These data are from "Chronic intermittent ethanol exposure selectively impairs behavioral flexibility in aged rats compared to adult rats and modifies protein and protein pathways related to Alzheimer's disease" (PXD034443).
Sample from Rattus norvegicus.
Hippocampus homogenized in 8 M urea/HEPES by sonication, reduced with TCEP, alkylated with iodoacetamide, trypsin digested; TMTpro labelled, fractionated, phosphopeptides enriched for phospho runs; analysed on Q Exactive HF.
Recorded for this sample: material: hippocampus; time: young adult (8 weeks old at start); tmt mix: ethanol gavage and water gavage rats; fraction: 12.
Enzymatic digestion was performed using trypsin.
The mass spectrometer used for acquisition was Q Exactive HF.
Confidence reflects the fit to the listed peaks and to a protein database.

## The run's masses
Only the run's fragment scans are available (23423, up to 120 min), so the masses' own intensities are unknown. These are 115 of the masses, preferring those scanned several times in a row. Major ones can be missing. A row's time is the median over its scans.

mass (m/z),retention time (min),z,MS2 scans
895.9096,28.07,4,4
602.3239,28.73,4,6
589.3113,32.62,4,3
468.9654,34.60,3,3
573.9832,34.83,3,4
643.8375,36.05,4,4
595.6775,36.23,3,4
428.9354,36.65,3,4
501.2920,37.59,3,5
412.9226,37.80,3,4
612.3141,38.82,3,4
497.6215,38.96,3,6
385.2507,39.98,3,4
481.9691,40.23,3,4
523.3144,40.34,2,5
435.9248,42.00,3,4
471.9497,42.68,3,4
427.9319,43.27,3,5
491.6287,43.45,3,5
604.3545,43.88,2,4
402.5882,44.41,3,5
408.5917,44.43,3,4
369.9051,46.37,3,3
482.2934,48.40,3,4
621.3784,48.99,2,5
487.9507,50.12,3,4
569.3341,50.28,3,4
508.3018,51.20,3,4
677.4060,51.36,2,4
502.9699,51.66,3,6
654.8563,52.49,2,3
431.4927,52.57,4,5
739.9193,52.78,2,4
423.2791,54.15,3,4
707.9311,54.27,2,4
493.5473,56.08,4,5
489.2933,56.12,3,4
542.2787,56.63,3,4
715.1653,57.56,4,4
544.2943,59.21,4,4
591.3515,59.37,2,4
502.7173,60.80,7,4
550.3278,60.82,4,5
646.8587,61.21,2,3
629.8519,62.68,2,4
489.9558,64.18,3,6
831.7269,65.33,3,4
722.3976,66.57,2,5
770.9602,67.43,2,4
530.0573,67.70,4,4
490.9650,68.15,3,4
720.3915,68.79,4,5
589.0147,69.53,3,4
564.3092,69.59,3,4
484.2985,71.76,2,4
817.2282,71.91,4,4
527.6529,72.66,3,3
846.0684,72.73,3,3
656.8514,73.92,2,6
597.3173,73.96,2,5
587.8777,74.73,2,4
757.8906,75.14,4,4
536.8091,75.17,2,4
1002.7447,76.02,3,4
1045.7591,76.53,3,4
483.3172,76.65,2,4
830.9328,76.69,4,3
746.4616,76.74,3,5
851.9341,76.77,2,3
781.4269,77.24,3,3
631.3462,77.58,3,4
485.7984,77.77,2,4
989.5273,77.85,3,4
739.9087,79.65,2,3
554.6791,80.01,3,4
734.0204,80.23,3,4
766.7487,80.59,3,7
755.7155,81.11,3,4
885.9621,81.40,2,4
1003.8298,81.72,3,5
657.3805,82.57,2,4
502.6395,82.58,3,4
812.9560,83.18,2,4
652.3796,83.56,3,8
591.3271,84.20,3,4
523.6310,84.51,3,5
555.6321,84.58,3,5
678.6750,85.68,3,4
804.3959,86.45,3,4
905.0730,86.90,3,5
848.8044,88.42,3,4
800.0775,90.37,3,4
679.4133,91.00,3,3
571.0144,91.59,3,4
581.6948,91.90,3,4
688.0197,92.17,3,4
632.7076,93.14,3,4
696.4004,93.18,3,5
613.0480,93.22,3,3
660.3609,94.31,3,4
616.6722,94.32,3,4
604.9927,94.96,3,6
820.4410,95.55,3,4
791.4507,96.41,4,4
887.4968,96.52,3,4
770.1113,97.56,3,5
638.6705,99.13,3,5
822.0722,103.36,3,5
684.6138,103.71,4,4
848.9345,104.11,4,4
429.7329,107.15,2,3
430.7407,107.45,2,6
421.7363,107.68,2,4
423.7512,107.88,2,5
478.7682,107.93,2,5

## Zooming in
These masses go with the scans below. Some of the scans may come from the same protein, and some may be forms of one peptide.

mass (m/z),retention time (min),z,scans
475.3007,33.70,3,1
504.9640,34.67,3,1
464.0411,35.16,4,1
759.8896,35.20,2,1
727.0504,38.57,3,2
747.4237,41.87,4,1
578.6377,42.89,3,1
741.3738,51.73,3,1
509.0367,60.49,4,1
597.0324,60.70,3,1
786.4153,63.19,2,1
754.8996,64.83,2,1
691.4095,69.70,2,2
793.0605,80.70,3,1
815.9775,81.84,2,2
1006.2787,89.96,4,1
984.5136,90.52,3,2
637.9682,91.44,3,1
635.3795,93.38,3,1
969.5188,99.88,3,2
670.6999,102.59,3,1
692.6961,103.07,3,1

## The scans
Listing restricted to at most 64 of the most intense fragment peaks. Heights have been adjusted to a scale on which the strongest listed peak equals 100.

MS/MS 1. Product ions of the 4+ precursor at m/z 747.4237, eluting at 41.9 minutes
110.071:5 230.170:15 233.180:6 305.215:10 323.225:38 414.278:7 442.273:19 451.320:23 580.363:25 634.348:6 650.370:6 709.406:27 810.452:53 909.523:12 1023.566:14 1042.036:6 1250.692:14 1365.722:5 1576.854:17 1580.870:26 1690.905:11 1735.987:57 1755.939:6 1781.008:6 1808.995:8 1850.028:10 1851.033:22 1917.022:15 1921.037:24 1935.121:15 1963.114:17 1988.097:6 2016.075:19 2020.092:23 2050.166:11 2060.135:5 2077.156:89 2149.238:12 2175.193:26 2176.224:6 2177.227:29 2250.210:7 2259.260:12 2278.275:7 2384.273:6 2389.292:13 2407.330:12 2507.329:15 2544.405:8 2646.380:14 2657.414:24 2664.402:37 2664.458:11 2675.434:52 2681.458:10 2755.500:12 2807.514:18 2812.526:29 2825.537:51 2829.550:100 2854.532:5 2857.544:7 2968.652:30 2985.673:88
Candidate: not identified

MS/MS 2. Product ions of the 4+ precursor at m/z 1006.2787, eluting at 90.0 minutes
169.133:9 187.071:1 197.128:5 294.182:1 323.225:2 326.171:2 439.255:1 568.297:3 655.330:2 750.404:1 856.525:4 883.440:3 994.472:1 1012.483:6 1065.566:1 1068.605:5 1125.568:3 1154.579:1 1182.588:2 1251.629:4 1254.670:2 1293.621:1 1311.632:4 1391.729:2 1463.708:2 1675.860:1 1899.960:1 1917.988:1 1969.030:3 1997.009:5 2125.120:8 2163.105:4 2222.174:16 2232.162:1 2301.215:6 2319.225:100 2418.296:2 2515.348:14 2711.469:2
Candidate: [+304.2071]-PVELESLDELGEPVPVPPGVGSEHGEPDLVIEVAGR
How sure: 0.60
Could also be: -
Protein: Kelch repeat and BTB domain containing 11 (Kbtbd11, D4A5J1), if the peptide is right
Peak annotations: 856.525 (y(8)), 1068.605 (y(10)), 1254.670 (y(12)), 1391.729 (y(13)), 1899.960 (y(19)-H2O), 1997.009 (y(20)-H2O)

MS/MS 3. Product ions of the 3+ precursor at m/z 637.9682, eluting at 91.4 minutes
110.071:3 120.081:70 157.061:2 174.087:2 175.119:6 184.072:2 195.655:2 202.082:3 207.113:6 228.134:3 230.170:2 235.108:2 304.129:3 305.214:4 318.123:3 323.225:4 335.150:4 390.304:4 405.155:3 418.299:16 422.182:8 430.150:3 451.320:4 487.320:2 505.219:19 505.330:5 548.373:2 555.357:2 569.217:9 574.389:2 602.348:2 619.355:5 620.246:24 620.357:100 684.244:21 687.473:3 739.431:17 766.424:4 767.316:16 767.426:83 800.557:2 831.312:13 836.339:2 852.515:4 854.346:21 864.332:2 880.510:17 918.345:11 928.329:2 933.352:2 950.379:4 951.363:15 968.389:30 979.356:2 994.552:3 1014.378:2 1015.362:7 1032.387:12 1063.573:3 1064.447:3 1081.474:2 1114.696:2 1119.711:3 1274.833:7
Candidate: [+304.2071]-ISDFLNSFDM[+15.9949]SC[+57.0215]R
How sure: 0.99
Could also be: -
Protein: Protein BRICK1 (Brk1, A6IBT1)
Peak annotations: 175.119 (y(1)), 335.150 (y(2)), 422.182 (y(3)), 569.217 (y(4)), 684.244 (y(5)), 831.312 (y(6)), 918.345 (y(7)), 1032.387 (y(8)), 418.299 (b(1)), 505.330 (b(2)), 620.357 (b(3)), 767.426 (b(4)), 880.510 (b(5)), 994.552 (b(6)), 318.123 (y(2)-NH3), 405.155 (y(3)-NH3), 505.219 (y(4)-CH4SO), 620.246 (y(5)-CH4SO), 767.316 (y(6)-CH4SO), 854.346 (y(7)-CH4SO), 968.389 (y(8)-CH4SO), 1014.378 (y(8)-H2O), 1015.362 (y(8)-NH3), 1081.474 (y(9)-CH4SO), 487.320 (b(2)-H2O), 602.348 (b(3)-H2O), 1063.573 (b(7)-H2O), 390.304 (a(1)), 739.431 (a(4)), 852.515 (a(5)), 174.087 (internal-NS-CO), 184.072 (internal-NS-H2O), 202.082 (internal-NS), 207.113 (internal-SF-CO), 228.134 (internal-LN), 235.108 (internal-SF), 120.081 (Imm-F), 305.214 (cleaved tag)

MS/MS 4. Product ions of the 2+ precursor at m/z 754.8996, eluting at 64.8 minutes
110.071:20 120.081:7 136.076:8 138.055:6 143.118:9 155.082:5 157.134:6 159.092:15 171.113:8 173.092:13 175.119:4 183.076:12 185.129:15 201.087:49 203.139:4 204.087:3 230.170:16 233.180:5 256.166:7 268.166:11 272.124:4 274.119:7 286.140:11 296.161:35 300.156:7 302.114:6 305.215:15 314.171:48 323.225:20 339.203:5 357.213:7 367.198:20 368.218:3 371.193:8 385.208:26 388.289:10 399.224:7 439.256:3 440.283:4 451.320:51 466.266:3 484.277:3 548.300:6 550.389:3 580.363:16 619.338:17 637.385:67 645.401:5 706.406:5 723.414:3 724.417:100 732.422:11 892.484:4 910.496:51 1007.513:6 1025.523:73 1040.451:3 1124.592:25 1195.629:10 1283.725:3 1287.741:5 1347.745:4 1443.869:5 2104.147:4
Candidate: EALAVDWSGEK[+304.2071]
How sure: 0.99
Could also be: -
Protein: SUMO-activating enzyme subunit 1 (Sae1, Q6AXQ0)
Peak annotations: 451.320 (y(1)), 580.363 (y(2)), 637.385 (y(3)), 724.417 (y(4)), 910.496 (y(5)), 1025.523 (y(6)), 1124.592 (y(7)), 1195.629 (y(8)), 201.087 (b(2)), 314.171 (b(3)), 385.208 (b(4)), 484.277 (b(5)), 706.406 (y(4)-H2O), 892.484 (y(5)-H2O), 1007.513 (y(6)-H2O), 183.076 (b(2)-H2O), 296.161 (b(3)-H2O), 367.198 (b(4)-H2O), 466.266 (b(5)-H2O), 173.092 (a(2)), 357.213 (a(4)), 143.118 (internal-AV-CO), 157.134 (internal-AL-CO), 171.113 (internal-AV), 185.129 (internal-AL), 256.166 (internal-ALA), 274.119 (internal-WS), 286.140 (internal-AVD), 302.114 (internal-DW), 399.224 (internal-LAVD), 159.092 (Imm-W), 305.215 (cleaved tag)

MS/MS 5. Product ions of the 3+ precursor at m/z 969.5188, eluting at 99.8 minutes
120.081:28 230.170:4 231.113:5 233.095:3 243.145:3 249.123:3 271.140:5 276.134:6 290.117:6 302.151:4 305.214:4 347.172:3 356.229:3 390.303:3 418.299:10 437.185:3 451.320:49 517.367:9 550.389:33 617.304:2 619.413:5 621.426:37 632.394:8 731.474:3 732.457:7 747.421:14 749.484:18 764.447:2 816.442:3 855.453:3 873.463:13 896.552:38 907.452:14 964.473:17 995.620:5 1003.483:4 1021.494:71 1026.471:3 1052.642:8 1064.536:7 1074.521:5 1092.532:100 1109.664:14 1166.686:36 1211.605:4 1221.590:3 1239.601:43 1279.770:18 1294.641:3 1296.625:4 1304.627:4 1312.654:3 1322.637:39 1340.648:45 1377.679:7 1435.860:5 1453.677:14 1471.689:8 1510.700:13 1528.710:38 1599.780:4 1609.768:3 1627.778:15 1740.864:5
Candidate: [+304.2071]-IVDDC[+57.0215]GGAFTMGVIGGGVFQAVK[+304.2071]
How sure: 0.99
Could also be: -
Protein: Translocase of inner mitochondrial membrane 17b (Timm17b, A0A8J8XD91)
Peak annotations: 451.320 (y(1)), 550.389 (y(2)), 621.426 (y(3)), 749.484 (y(4)), 896.552 (y(5)), 995.620 (y(6)), 1052.642 (y(7)), 1109.664 (y(8)), 1166.686 (y(9)), 1279.770 (y(10)), 1435.860 (y(12)), 418.299 (b(1)), 517.367 (b(2)), 632.394 (b(3)), 747.421 (b(4)), 907.452 (b(5)), 964.473 (b(6)), 1021.494 (b(7)), 1092.532 (b(8)), 1239.601 (b(9)), 1340.648 (b(10)), 1471.689 (b(11)), 1528.710 (b(12)), 1627.778 (b(13)), 1740.864 (b(14)), 731.474 (y(4)-H2O), 732.457 (y(4)-NH3), 1003.483 (b(7)-H2O), 1074.521 (b(8)-H2O), 1221.590 (b(9)-H2O), 1322.637 (b(10)-H2O), 1453.677 (b(11)-H2O), 1510.700 (b(12)-H2O), 1609.768 (b(13)-H2O), 390.303 (a(1)), 1064.536 (a(8)), 1211.605 (a(9)), 1312.654 (a(10)), 1599.780 (a(13)), 231.113 (internal-FT-H2O), 233.095 (internal-TM), 249.123 (internal-FT), 271.140 (internal-GGGV), 276.134 (internal-FQ), 290.117 (internal-TMG), 347.172 (internal-FQA), 437.185 (internal-FTMG), 120.081 (Imm-F), 305.214 (cleaved tag)

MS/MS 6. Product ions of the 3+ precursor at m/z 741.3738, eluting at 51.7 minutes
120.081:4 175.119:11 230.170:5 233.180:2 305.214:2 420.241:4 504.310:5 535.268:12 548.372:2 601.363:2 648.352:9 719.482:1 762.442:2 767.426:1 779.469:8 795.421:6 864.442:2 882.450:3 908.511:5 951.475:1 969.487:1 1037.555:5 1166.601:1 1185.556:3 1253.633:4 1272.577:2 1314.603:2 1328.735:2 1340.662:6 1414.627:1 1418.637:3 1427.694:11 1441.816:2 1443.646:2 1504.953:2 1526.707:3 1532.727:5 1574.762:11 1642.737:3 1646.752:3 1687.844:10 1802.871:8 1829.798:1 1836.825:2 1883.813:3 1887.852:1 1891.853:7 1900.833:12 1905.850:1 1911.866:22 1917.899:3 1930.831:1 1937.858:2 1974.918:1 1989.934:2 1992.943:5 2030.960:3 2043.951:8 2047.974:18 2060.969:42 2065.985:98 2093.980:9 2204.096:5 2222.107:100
Candidate: [+304.2071]-DDIFSSSEEEGK[+304.2071]DR
How sure: 0.99
Could also be: -
Protein: Emerin (Emd, Q63190)
Peak annotations: 175.119 (y(1)), 779.469 (y(4)), 908.511 (y(5)), 1037.555 (y(6)), 1166.601 (y(7)), 1253.633 (y(8)), 1340.662 (y(9)), 1427.694 (y(10)), 1574.762 (y(11)), 1687.844 (y(12)), 1802.871 (y(13)), 420.241 (b(1)), 535.268 (b(2)), 648.352 (b(3)), 795.421 (b(4)), 882.450 (b(5)), 969.487 (b(6)), 1185.556 (b(8)), 1314.603 (b(9)), 1443.646 (b(10)), 762.442 (y(4)-NH3), 864.442 (b(5)-H2O), 951.475 (b(6)-H2O), 2030.960 (b(13)-NH3), 767.426 (a(4)), 2222.107 (parent), 120.081 (Imm-F), 305.214 (cleaved tag)

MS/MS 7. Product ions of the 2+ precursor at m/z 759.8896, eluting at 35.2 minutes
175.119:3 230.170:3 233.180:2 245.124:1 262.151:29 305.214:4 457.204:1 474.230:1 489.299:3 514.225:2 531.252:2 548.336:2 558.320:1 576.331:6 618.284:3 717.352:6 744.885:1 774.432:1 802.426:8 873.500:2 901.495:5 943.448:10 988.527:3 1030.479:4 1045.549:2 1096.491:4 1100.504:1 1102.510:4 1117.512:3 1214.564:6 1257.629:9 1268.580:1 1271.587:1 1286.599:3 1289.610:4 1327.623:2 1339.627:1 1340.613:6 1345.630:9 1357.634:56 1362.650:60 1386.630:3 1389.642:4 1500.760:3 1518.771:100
Candidate: [+304.2071]-PSSPEVSGPDSR
How sure: 0.99
Could also be: -
Protein: Tyrosine-protein phosphatase non-receptor type substrate 1 (Sirpa, P97710)
Peak annotations: 175.119 (y(1)), 262.151 (y(2)), 474.230 (y(4)), 531.252 (y(5)), 618.284 (y(6)), 717.352 (y(7)), 943.448 (y(9)), 1030.479 (y(10)), 1117.512 (y(11)), 489.299 (b(2)), 576.331 (b(3)), 802.426 (b(5)), 901.495 (b(6)), 988.527 (b(7)), 1045.549 (b(8)), 1257.629 (b(10)), 245.124 (y(2)-NH3), 457.204 (y(4)-NH3), 514.225 (y(5)-NH3), 558.320 (b(3)-H2O), 548.336 (a(3)), 774.432 (a(5)), 873.500 (a(6)), 1518.771 (parent), 305.214 (cleaved tag)

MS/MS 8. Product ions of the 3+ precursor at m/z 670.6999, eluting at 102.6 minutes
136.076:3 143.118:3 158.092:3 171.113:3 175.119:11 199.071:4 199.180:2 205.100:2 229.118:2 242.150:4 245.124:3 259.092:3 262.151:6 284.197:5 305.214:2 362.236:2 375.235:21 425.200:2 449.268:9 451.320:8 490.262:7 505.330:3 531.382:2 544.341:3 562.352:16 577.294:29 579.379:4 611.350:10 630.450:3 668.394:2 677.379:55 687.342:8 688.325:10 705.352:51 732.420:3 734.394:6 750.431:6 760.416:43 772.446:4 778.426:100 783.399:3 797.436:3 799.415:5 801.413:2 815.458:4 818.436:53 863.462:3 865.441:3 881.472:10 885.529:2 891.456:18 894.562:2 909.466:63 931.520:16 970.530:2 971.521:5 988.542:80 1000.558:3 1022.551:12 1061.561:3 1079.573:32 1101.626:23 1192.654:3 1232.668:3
Candidate: [+304.2071]-GSLDTMLGLLQSDLSR
How sure: 0.99
Could also be: -
Protein: Transforming growth factor beta-1-induced transcript 1 protein (Tgfb1i1, Q99PD6)
Peak annotations: 175.119 (y(1)), 262.151 (y(2)), 375.235 (y(3)), 490.262 (y(4)), 577.294 (y(5)), 705.352 (y(6)), 818.436 (y(7)), 931.520 (y(8)), 988.542 (y(9)), 1101.626 (y(10)), 1232.668 (y(11)), 362.236 (b(1)), 449.268 (b(2)), 562.352 (b(3)), 677.379 (b(4)), 778.426 (b(5)), 909.466 (b(6)), 1022.551 (b(7)), 1079.573 (b(8)), 1192.654 (b(9)), 158.092 (y(1)-NH3), 245.124 (y(2)-NH3), 687.342 (y(6)-H2O), 688.325 (y(6)-NH3), 801.413 (y(7)-NH3), 970.530 (y(9)-H2O), 971.521 (y(9)-NH3), 544.341 (b(3)-H2O), 760.416 (b(5)-H2O), 891.456 (b(6)-H2O), 1061.561 (b(8)-H2O), 750.431 (a(5)), 881.472 (a(6)), 143.118 (internal-LG-CO), 171.113 (internal-LG), 229.118 (internal-LD), 242.150 (internal-LQ), 284.197 (internal-LGL), 305.214 (cleaved tag)
Likely also present: [+304.2071]-TVYETLDIGWQLLR/3 at m/z 671.04, with 505.330 (b(2)), 668.394 (b(3)), 772.446 (y(6)), 797.436 (b(4)), 885.529 (y(7)), 1000.558 (y(8))

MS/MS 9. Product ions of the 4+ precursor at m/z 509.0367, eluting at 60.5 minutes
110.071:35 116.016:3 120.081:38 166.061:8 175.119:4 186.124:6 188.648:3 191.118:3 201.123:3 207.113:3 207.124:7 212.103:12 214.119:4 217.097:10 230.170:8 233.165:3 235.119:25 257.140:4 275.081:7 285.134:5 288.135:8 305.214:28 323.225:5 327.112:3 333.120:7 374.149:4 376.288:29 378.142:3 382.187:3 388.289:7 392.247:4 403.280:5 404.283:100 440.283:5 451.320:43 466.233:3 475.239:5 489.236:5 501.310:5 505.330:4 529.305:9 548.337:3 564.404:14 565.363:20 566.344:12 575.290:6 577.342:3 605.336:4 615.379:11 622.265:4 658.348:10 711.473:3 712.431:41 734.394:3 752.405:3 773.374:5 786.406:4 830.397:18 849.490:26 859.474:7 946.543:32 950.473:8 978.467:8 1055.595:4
Candidate: [+304.2071]-VPNC[+57.0215]NVVPHFNK[+304.2071]
How sure: 0.99
Could also be: -
Protein: NEDD8-activating enzyme E1 catalytic subunit (Uba3, Q99MI7)
Peak annotations: 451.320 (y(1)), 565.363 (y(2)), 712.431 (y(3)), 849.490 (y(4)), 946.543 (y(5)), 404.283 (b(1)), 615.379 (b(3)), 548.337 (y(2)-NH3), 376.288 (a(1)), 186.124 (internal-NV-CO), 207.124 (internal-PH-CO), 212.103 (internal-PN), 214.119 (internal-NV), 235.119 (internal-PH), 257.140 (internal-HF-CO), 275.081 (internal-NC[+57.0215]), 285.134 (internal-HF), 374.149 (internal-C[+57.0215]NV), 382.187 (internal-PHF), 110.071 (Imm-H), 120.081 (Imm-F), 305.214 (cleaved tag)

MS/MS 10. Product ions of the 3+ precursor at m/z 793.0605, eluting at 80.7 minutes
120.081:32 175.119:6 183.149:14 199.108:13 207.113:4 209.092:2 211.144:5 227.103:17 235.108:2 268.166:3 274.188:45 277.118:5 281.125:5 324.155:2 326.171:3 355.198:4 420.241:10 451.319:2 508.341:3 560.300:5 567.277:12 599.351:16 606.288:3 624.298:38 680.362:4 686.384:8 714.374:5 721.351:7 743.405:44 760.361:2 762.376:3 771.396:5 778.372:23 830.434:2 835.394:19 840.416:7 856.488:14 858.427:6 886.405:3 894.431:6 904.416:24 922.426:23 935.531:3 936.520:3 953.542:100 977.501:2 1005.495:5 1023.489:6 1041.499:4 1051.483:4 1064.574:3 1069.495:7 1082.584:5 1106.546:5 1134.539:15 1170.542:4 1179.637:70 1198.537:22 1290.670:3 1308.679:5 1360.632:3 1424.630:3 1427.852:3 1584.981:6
Candidate: [+304.2071]-DM[+15.9949]GPGGSFEPEPLGSPLDVR
How sure: 0.99
Could also be: -
Protein: Kelch repeat and BTB domain containing 11 (Kbtbd11, D4A5J1)
Peak annotations: 175.119 (y(1)), 274.188 (y(2)), 599.351 (y(5)), 686.384 (y(6)), 743.405 (y(7)), 856.488 (y(8)), 953.542 (y(9)), 1082.584 (y(10)), 1179.637 (y(11)), 1308.679 (y(12)), 420.241 (b(1)), 567.277 (b(2)), 624.298 (b(3)), 721.351 (b(4)), 778.372 (b(5)), 835.394 (b(6)), 922.426 (b(7)), 1069.495 (b(8)), 1198.537 (b(9)), 1424.630 (b(11)), 935.531 (y(9)-H2O), 936.520 (y(9)-NH3), 1064.574 (y(10)-H2O), 1290.670 (y(12)-H2O), 560.300 (b(3)-CH4SO), 606.288 (b(3)-H2O), 714.374 (b(5)-CH4SO), 760.361 (b(5)-H2O), 771.396 (b(6)-CH4SO), 858.427 (b(7)-CH4SO), 904.416 (b(7)-H2O), 1005.495 (b(8)-CH4SO), 1051.483 (b(8)-H2O), 1134.539 (b(9)-CH4SO), 1360.632 (b(11)-CH4SO), 894.431 (a(7)), 1041.499 (a(8)), 1170.542 (a(9)), 183.149 (internal-PL-CO), 199.108 (internal-EP-CO), 207.113 (internal-SF-CO), 209.092 (internal-EP-H2O), 211.144 (internal-PL), 227.103 (internal-EP), 235.108 (internal-SF), 268.166 (internal-PLG), 277.118 (internal-FE), 324.155 (internal-PEP), 326.171 (internal-PLD), 355.198 (internal-PLGS), 120.081 (Imm-F)

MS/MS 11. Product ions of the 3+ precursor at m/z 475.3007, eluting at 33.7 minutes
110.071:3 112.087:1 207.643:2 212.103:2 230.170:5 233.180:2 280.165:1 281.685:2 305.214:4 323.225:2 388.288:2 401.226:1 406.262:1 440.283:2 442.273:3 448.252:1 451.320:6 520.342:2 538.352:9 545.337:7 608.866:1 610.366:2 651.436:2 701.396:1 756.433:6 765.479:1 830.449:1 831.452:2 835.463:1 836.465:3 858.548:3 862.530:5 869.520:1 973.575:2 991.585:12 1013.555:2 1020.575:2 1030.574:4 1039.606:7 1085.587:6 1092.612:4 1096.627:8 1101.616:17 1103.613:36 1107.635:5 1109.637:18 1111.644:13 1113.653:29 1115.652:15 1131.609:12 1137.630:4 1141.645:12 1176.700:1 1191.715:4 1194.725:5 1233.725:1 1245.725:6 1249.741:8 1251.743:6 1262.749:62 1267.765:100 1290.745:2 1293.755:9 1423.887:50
Candidate: [+304.2071]-TRPNLSK[+304.2071]
How sure: 0.90
Could also be: -
Protein: NEDD8-activating enzyme E1 catalytic subunit (Uba3, Q99MI7)
Peak annotations: 451.320 (y(1)), 538.352 (y(2)), 651.436 (y(3)), 765.479 (y(4)), 862.530 (y(5)), 406.262 (b(1)), 281.685 (b(2) 2+), 973.575 (b(6)), 520.342 (y(2)-H2O), 545.337 (b(2)-NH3), 756.433 (b(4)-NH3), 869.520 (b(5)-NH3), 1423.887 (parent), 112.087 (Imm-R-NH3), 305.214 (cleaved tag)

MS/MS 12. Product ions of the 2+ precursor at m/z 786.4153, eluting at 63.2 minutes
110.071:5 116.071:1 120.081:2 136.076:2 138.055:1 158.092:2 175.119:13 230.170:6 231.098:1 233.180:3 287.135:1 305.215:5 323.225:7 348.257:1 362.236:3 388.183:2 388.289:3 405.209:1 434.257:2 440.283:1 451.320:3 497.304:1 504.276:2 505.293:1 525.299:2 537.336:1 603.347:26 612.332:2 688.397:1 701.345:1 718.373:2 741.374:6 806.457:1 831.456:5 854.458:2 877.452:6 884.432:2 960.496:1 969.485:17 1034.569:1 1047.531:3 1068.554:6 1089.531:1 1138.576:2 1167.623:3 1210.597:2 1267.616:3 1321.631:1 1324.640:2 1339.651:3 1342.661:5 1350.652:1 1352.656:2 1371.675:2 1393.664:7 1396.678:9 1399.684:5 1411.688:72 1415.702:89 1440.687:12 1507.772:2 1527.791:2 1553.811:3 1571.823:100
Candidate: [+304.2071]-GYSELDVVTER
How sure: 0.99
Could also be: -
Protein: Spermatogenesis-associated protein 2 (Spata2, Q66HP6)
Peak annotations: 175.119 (y(1)), 405.209 (y(3)), 504.276 (y(4)), 603.347 (y(5)), 718.373 (y(6)), 831.456 (y(7)), 960.496 (y(8)), 1047.531 (y(9)), 1210.597 (y(10)), 362.236 (b(1)), 525.299 (b(2)), 612.332 (b(3)), 741.374 (b(4)), 854.458 (b(5)), 969.485 (b(6)), 1068.554 (b(7)), 1167.623 (b(8)), 158.092 (y(1)-NH3), 287.135 (y(2)-NH3), 388.183 (y(3)-NH3), 701.345 (y(6)-NH3), 497.304 (a(2)), 1571.823 (parent), 136.076 (Imm-Y), 305.215 (cleaved tag)

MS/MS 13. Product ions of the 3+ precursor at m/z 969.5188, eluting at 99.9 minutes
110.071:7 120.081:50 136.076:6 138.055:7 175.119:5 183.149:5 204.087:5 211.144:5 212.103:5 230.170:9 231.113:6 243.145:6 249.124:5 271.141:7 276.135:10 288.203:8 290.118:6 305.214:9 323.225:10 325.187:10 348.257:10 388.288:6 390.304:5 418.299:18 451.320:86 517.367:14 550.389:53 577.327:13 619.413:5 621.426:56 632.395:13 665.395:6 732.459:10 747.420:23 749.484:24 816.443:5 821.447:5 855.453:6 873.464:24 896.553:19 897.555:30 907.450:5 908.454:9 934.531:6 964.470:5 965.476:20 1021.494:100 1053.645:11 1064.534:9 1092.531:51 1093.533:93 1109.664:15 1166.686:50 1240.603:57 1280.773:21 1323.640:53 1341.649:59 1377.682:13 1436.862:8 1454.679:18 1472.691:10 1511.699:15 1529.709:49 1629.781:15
Same precursor as scan 5 and at about the same time. The peaks in common include scan 5's b(8), y(1), y(2), y(3), y(4), y(5), y(8) and y(9).
Candidate: [+304.2071]-IVDDC[+57.0215]GGAFTMGVIGGGVFQAVK[+304.2071]
How sure: 0.99
Could also be: -
Protein: Translocase of inner mitochondrial membrane 17b (Timm17b, A0A8J8XD91)
Peak annotations: 451.320 (y(1)), 550.389 (y(2)), 621.426 (y(3)), 749.484 (y(4)), 896.553 (y(5)), 1109.664 (y(8)), 1166.686 (y(9)), 418.299 (b(1)), 517.367 (b(2)), 632.395 (b(3)), 747.420 (b(4)), 907.450 (b(5)), 964.470 (b(6)), 1021.494 (b(7)), 1092.531 (b(8)), 732.459 (y(4)-NH3), 934.531 (y(16)-H2O 2+), 390.304 (a(1)), 1064.534 (a(8)), 231.113 (internal-FT-H2O), 249.124 (internal-FT), 271.141 (internal-GGGV), 276.135 (internal-FQ), 290.118 (internal-TMG), 120.081 (Imm-F), 305.214 (cleaved tag)

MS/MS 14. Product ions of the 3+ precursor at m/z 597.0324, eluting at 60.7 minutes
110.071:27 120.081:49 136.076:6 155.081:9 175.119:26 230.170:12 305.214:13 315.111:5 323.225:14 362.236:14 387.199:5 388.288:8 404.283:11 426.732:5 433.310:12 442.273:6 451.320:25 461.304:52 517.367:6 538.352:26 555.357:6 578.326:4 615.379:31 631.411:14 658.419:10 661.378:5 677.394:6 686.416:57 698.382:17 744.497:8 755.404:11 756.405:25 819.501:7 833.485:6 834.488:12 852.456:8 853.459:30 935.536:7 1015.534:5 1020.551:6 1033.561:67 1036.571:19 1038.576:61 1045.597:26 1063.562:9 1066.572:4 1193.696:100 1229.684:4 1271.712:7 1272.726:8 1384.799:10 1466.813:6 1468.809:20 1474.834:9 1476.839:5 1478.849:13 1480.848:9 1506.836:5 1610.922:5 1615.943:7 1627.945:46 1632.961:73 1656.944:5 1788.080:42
Candidate: [+304.2071]-VLNLPEK[+304.2071]PDR
How sure: 0.90
Could also be: -
Protein: Kelch repeat and BTB domain containing 11 (Kbtbd11, D4A5J1)
Peak annotations: 175.119 (y(1)), 387.199 (y(3)), 819.501 (y(4)), 1045.597 (y(6)), 1272.726 (y(8)), 404.283 (b(1)), 517.367 (b(2)), 631.411 (b(3)), 744.497 (b(4)), 305.214 (cleaved tag)

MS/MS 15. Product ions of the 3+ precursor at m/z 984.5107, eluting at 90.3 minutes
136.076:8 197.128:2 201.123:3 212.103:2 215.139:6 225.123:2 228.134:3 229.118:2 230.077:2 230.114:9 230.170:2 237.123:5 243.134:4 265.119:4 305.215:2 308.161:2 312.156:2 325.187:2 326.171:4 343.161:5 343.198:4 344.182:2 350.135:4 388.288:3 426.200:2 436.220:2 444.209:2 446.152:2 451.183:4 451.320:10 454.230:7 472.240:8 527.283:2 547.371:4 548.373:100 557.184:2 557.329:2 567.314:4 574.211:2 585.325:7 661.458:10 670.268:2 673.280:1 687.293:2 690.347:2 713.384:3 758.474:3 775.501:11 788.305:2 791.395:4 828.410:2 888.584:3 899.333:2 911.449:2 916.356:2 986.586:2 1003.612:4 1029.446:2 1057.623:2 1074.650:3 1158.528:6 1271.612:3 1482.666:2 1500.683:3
Candidate: EITQIQDTNDINDITYADLNLPK[+304.2071]
How sure: 0.99
Could also be: -
Protein: Tyrosine-protein phosphatase non-receptor type substrate 1 (Sirpa, P97710)
Peak annotations: 451.320 (y(1)), 548.373 (y(2)), 661.458 (y(3)), 775.501 (y(4)), 888.584 (y(5)), 1003.612 (y(6)), 1074.650 (y(7)), 243.134 (b(2)), 344.182 (b(3)), 472.240 (b(4)), 585.325 (b(5)), 713.384 (b(6)), 828.410 (b(7)), 1158.528 (b(10)), 1271.612 (b(11)), 1500.683 (b(13)), 758.474 (y(4)-NH3), 986.586 (y(6)-NH3), 1057.623 (y(7)-NH3), 225.123 (b(2)-H2O), 326.171 (b(3)-H2O), 454.230 (b(4)-H2O), 567.314 (b(5)-H2O), 911.449 (b(8)-H2O), 1482.666 (b(13)-H2O), 215.139 (a(2)), 557.329 (a(5)), 201.123 (internal-DI-CO), 212.103 (internal-TQ-H2O), 228.134 (internal-IN), 229.118 (internal-DI), 230.077 (internal-ND), 230.114 (internal-TQ), 237.123 (internal-TY-CO), 265.119 (internal-TY), 325.187 (internal-NLP), 343.161 (internal-NDI), 343.198 (internal-ITQ), 350.135 (internal-YAD), 444.209 (internal-TNDI), 446.152 (internal-DTND), 451.183 (internal-TYAD), 136.076 (Imm-Y), 305.215 (cleaved tag)

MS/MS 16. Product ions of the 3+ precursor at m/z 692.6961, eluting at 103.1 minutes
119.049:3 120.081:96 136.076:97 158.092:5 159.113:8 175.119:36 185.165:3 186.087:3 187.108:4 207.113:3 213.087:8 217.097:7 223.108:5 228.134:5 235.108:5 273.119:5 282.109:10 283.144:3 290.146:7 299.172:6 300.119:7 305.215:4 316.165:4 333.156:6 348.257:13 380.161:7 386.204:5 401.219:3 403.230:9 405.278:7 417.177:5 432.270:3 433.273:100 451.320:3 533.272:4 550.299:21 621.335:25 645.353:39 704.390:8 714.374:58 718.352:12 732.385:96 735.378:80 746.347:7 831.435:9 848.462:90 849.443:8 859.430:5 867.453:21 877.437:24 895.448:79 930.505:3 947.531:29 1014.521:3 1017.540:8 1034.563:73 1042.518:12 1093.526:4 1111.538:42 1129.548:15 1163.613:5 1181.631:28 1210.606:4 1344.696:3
Candidate: [+304.2071]-QPDSYFSVLNAFLDR
How sure: 0.99
Could also be: -
Protein: Cysteine protease ATG4B (Atg4b, A0A0G2QC33)
Peak annotations: 175.119 (y(1)), 290.146 (y(2)), 403.230 (y(3)), 550.299 (y(4)), 621.335 (y(5)), 735.378 (y(6)), 848.462 (y(7)), 947.531 (y(8)), 1034.563 (y(9)), 1181.631 (y(10)), 1344.696 (y(11)), 433.273 (b(1)), 645.353 (b(3)), 732.385 (b(4)), 895.448 (b(5)), 1042.518 (b(6)), 1129.548 (b(7)), 158.092 (y(1)-NH3), 273.119 (y(2)-NH3), 386.204 (y(3)-NH3), 533.272 (y(4)-NH3), 718.352 (y(6)-NH3), 831.435 (y(7)-NH3), 930.505 (y(8)-NH3), 1017.540 (y(9)-NH3), 1163.613 (y(10)-H2O), 714.374 (b(4)-H2O), 877.437 (b(5)-H2O), 1111.538 (b(7)-H2O), 1210.606 (b(8)-H2O), 405.278 (a(1)), 704.390 (a(4)), 867.453 (a(5)), 1014.521 (a(6)), 159.113 (internal-SV-CO), 186.087 (internal-NA), 187.108 (internal-SV), 207.113 (internal-FS-CO), 213.087 (internal-PD), 217.097 (internal-FS-H2O), 228.134 (internal-LN), 235.108 (internal-FS), 282.109 (internal-PDS-H2O), 299.172 (internal-LNA), 300.119 (internal-PDS), 333.156 (internal-NAF), 120.081 (Imm-F), 136.076 (Imm-Y), 305.215 (cleaved tag)

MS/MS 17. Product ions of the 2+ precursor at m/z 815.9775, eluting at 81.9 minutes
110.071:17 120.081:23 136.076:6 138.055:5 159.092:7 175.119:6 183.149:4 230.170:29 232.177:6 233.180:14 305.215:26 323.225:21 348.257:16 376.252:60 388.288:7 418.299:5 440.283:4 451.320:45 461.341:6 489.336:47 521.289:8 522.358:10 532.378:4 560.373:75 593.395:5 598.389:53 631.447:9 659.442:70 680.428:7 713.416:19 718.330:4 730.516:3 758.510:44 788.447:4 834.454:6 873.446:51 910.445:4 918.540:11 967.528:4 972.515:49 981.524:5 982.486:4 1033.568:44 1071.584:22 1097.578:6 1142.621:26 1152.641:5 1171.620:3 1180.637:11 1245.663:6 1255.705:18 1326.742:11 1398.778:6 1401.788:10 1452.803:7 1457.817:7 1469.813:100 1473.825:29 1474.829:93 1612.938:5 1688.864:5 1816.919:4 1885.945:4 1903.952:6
Candidate: [+304.2071]-ALAVVC[+57.0215]DFK[+304.2071]
How sure: 0.99
Could also be: -
Protein: Serine/threonine-protein kinase MRCK alpha (Cdc42bpa, O54874)
Peak annotations: 451.320 (y(1)), 598.389 (y(2)), 713.416 (y(3)), 873.446 (y(4)), 972.515 (y(5)), 1071.584 (y(6)), 1142.621 (y(7)), 1255.705 (y(8)), 376.252 (b(1)), 489.336 (b(2)), 560.373 (b(3)), 659.442 (b(4)), 758.510 (b(5)), 918.540 (b(6)), 1033.568 (b(7)), 1180.637 (b(8)), 348.257 (a(1)), 461.341 (a(2)), 532.378 (a(3)), 631.447 (a(4)), 730.516 (a(5)), 1152.641 (a(8)), 120.081 (Imm-F), 305.215 (cleaved tag)

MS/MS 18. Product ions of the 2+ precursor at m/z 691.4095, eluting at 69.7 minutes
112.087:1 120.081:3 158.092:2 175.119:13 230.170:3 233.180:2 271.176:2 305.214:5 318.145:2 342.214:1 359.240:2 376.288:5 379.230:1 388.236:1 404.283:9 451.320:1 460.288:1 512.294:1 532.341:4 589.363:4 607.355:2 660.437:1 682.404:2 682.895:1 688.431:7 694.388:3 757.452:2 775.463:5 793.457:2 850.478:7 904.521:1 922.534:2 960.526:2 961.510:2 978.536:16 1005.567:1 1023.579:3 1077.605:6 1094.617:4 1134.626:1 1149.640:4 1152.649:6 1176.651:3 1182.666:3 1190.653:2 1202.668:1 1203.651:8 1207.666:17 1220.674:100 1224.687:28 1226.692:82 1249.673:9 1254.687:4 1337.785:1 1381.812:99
Candidate: [+304.2071]-VQGVSFTALR
How sure: 0.99
Could also be: -
Protein: Kelch repeat and BTB domain containing 11 (Kbtbd11, D4A5J1)
Peak annotations: 175.119 (y(1)), 359.240 (y(3)), 460.288 (y(4)), 607.355 (y(5)), 694.388 (y(6)), 793.457 (y(7)), 850.478 (y(8)), 978.536 (y(9)), 404.283 (b(1)), 532.341 (b(2)), 589.363 (b(3)), 688.431 (b(4)), 775.463 (b(5)), 922.534 (b(6)), 1023.579 (b(7)), 1094.617 (b(8)), 158.092 (y(1)-NH3), 271.176 (y(2)-NH3), 342.214 (y(3)-NH3), 960.526 (y(9)-H2O), 961.510 (y(9)-NH3), 757.452 (b(5)-H2O), 904.521 (b(6)-H2O), 1005.567 (b(7)-H2O), 376.288 (a(1)), 660.437 (a(4)), 682.404 (parent-H2O 2+), 682.895 (parent-NH3 2+), 1381.812 (parent), 112.087 (Imm-R-NH3), 120.081 (Imm-F), 305.214 (cleaved tag)

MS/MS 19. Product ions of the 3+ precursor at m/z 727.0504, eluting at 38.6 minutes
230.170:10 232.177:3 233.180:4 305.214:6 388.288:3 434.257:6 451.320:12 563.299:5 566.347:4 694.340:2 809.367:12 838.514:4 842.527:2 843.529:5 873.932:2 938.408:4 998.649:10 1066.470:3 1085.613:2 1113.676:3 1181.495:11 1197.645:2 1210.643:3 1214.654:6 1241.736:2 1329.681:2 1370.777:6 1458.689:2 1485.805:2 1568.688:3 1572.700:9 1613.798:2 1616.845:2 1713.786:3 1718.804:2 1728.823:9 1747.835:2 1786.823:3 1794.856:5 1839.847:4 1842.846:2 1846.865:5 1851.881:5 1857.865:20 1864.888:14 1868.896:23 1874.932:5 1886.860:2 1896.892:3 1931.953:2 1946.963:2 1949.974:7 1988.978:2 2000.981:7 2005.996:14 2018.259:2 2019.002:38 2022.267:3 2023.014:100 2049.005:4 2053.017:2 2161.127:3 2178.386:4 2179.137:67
Candidate: [+304.2071]-EEMDEQDK[+304.2071]DK[+304.2071]
How sure: 0.99
Could also be: -
Protein: Thyroid hormone receptor-associated protein 3 (Thrap3, Q5M7V8)
Peak annotations: 451.320 (y(1)), 566.347 (y(2)), 998.649 (y(3)), 1113.676 (y(4)), 1241.736 (y(5)), 1370.777 (y(6)), 1485.805 (y(7)), 1616.845 (y(8)), 434.257 (b(1)), 563.299 (b(2)), 694.340 (b(3)), 809.367 (b(4)), 938.408 (b(5)), 1066.470 (b(6)), 1181.495 (b(7)), 1613.798 (b(8)), 1728.823 (b(9)), 2179.137 (parent), 305.214 (cleaved tag)

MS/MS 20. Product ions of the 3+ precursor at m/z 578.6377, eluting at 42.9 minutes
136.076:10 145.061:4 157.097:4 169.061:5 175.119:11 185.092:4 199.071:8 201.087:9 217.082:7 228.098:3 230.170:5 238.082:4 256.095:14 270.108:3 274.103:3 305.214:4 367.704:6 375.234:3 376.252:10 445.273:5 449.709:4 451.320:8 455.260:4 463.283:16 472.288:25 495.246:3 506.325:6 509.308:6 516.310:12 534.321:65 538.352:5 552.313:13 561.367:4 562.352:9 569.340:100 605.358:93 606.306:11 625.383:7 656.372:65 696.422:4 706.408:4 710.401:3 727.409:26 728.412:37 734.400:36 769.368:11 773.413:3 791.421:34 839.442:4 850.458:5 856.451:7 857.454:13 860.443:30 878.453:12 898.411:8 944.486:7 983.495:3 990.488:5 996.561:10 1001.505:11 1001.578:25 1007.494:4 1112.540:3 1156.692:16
Candidate: [+304.2071]-ASAAEGSEASPPSLR
How sure: 0.99
Could also be: -
Protein: Kelch repeat and BTB domain containing 11 (Kbtbd11, D4A5J1)
Peak annotations: 175.119 (y(1)), 375.234 (y(3)), 472.288 (y(4)), 569.340 (y(5)), 656.372 (y(6)), 727.409 (y(7)), 856.451 (y(8)), 376.252 (b(1)), 463.283 (b(2)), 534.321 (b(3)), 605.358 (b(4)), 734.400 (b(5)), 791.421 (b(6)), 878.453 (b(7)), 1007.494 (b(8)), 455.260 (y(4)-NH3), 552.313 (y(5)-NH3), 445.273 (b(2)-H2O), 516.310 (b(3)-H2O), 773.413 (b(6)-H2O), 860.443 (b(7)-H2O), 506.325 (a(3)), 706.408 (a(5)), 850.458 (a(7)), 145.061 (internal-GS), 157.097 (internal-SP-CO), 185.092 (internal-SP), 199.071 (internal-SE-H2O), 201.087 (internal-AE), 217.082 (internal-SE), 256.095 (internal-EGS-H2O), 274.103 (internal-EGS), 305.214 (cleaved tag)

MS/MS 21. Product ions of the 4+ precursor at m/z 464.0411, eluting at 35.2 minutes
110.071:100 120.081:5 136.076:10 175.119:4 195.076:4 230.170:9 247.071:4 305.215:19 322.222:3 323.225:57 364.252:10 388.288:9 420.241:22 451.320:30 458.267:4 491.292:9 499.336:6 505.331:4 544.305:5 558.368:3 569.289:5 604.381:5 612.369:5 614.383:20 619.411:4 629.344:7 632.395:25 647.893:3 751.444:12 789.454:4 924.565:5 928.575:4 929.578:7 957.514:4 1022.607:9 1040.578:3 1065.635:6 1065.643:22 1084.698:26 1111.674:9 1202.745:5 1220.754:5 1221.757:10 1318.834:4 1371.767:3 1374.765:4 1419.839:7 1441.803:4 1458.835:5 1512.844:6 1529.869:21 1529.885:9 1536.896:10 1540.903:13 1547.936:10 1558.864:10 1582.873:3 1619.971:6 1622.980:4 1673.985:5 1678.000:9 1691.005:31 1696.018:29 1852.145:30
Candidate: [+304.2071]-DLVHSNK[+304.2071]K[+304.2071]
How sure: 0.99
Could also be: -
Protein: Thyroid hormone receptor-associated protein 3 (Thrap3, Q5M7V8)
Peak annotations: 451.320 (y(1)), 499.336 (y(3) 2+), 1084.698 (y(4)), 1221.757 (y(5)), 420.241 (b(1)), 632.395 (b(3)), 614.383 (b(3)-H2O), 751.444 (b(4)-H2O), 505.331 (a(2)), 110.071 (Imm-H), 305.215 (cleaved tag)

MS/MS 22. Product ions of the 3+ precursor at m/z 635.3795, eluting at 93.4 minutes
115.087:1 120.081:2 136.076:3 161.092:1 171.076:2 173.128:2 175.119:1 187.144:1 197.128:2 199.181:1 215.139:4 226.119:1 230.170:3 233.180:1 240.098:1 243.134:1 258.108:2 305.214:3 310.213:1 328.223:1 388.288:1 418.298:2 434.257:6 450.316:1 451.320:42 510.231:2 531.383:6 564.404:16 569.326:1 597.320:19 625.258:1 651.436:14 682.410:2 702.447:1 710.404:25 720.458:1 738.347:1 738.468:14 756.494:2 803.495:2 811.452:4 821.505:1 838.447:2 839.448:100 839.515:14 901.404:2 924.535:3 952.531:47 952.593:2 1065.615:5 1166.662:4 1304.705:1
Candidate: [+304.2071]-EYIEIITSSIK[+304.2071]
How sure: 0.99
Could also be: -
Protein: Protein BRICK1 (Brk1, A6IBT1)
Peak annotations: 451.320 (y(1)), 564.404 (y(2)), 651.436 (y(3)), 738.468 (y(4)), 839.515 (y(5)), 952.593 (y(6)), 434.257 (b(1)), 597.320 (b(2)), 710.404 (b(3)), 839.448 (b(4)), 952.531 (b(5)), 1065.615 (b(6)), 1166.662 (b(7)), 720.458 (y(4)-H2O), 821.505 (y(5)-H2O), 569.326 (a(2)), 682.410 (a(3)), 811.452 (a(4)), 924.535 (a(5)), 187.144 (internal-IT-CO), 197.128 (internal-IT-H2O), 215.139 (internal-IT), 243.134 (internal-IE), 310.213 (internal-IIT-H2O), 328.223 (internal-IIT), 136.076 (Imm-Y), 305.214 (cleaved tag)

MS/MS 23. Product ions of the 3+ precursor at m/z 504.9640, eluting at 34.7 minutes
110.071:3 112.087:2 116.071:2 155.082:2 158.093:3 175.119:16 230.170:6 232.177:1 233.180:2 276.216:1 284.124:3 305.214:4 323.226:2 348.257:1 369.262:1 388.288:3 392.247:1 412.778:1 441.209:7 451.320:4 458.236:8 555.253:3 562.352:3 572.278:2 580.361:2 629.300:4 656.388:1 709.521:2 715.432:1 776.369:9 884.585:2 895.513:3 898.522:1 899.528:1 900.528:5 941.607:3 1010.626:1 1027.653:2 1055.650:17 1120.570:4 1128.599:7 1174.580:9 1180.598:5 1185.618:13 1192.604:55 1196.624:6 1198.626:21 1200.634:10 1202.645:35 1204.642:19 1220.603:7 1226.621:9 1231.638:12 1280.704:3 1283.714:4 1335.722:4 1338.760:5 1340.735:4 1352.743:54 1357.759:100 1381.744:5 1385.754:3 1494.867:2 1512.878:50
Candidate: [+304.2071]-K[+304.2071]FGNPGER
How sure: 0.90
Could also be: -
Protein: RNA helicase (Ddx17, A6HSS3)
Peak annotations: 175.119 (y(1)), 458.236 (y(4)), 572.278 (y(5)), 629.300 (y(6)), 776.369 (y(7)), 369.262 (b(1) 2+), 884.585 (b(2)), 941.607 (b(3)), 1055.650 (b(4)), 1338.760 (b(7)), 158.093 (y(1)-NH3), 441.209 (y(4)-NH3), 555.253 (y(5)-NH3), 709.521 (a(1)), 1027.653 (a(4)), 1512.878 (parent), 112.087 (Imm-R-NH3), 305.214 (cleaved tag)

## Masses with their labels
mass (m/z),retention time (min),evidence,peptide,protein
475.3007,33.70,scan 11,[+304.2071]-TRPNLSK[+304.2071],Uba3
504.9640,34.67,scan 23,[+304.2071]-K[+304.2071]FGNPGER,Ddx17
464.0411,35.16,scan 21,[+304.2071]-DLVHSNK[+304.2071]K[+304.2071],Thrap3
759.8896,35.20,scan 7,[+304.2071]-PSSPEVSGPDSR,Sirpa
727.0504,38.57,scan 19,[+304.2071]-EEMDEQDK[+304.2071]DK[+304.2071],Thrap3
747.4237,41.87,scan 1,unlabelled,-
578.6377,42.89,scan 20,[+304.2071]-ASAAEGSEASPPSLR,Kbtbd11
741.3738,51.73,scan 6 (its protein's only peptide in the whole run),[+304.2071]-DDIFSSSEEEGK[+304.2071]DR,Emd (rests on one peptide)
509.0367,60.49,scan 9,[+304.2071]-VPNC[+57.0215]NVVPHFNK[+304.2071],Uba3
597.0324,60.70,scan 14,[+304.2071]-VLNLPEK[+304.2071]PDR,Kbtbd11
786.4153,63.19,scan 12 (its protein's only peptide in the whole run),[+304.2071]-GYSELDVVTER,Spata2 (rests on one peptide)
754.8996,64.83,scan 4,EALAVDWSGEK[+304.2071],Sae1
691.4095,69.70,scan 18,[+304.2071]-VQGVSFTALR,Kbtbd11
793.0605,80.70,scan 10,[+304.2071]-DM[+15.9949]GPGGSFEPEPLGSPLDVR,Kbtbd11
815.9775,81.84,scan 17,[+304.2071]-ALAVVC[+57.0215]DFK[+304.2071],Cdc42bpa
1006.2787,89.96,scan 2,[+304.2071]-PVELESLDELGEPVPVPPGVGSEHGEPDLVIEVAGR (uncertain),"Kbtbd11, if the peptide is right"
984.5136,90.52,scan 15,EITQIQDTNDINDITYADLNLPK[+304.2071],Sirpa
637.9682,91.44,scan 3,[+304.2071]-ISDFLNSFDM[+15.9949]SC[+57.0215]R,Brk1
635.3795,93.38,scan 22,[+304.2071]-EYIEIITSSIK[+304.2071],Brk1
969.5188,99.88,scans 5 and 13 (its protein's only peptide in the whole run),[+304.2071]-IVDDC[+57.0215]GGAFTMGVIGGGVFQAVK[+304.2071],Timm17b (rests on one peptide)
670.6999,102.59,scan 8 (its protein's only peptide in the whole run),[+304.2071]-GSLDTMLGLLQSDLSR,Tgfb1i1 (rests on one peptide)
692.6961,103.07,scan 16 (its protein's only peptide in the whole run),[+304.2071]-QPDSYFSVLNAFLDR,Atg4b (rests on one peptide)

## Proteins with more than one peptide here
- Scans 3 and 22: 2 peptides of Protein BRICK1 (Brk1, A6IBT1). These scans cover residues 20-30 and 32-44 of its 75 residues.
- Scans 7 and 15: 2 peptides of Tyrosine-protein phosphatase non-receptor type substrate 1 (Sirpa, P97710). These scans cover residues 150-161 and 421-443 of its 509 residues.
- Scans 9 and 11: 2 peptides of NEDD8-activating enzyme E1 catalytic subunit (Uba3, Q99MI7). These scans cover residues 136-147 and 425-431 of its 462 residues.
- Scans 10, 14, 18 and 20: 4 peptides of Kelch repeat and BTB domain containing 11 (Kbtbd11, D4A5J1). These scans cover residues 61-75, 182-191, 592-611 and 618-627 of its 633 residues. Scan 2 may belong here too.
- Scans 19 and 21: 2 peptides of Thyroid hormone receptor-associated protein 3 (Thrap3, Q5M7V8). These scans cover residues 425-434 and 593-600 of its 951 residues.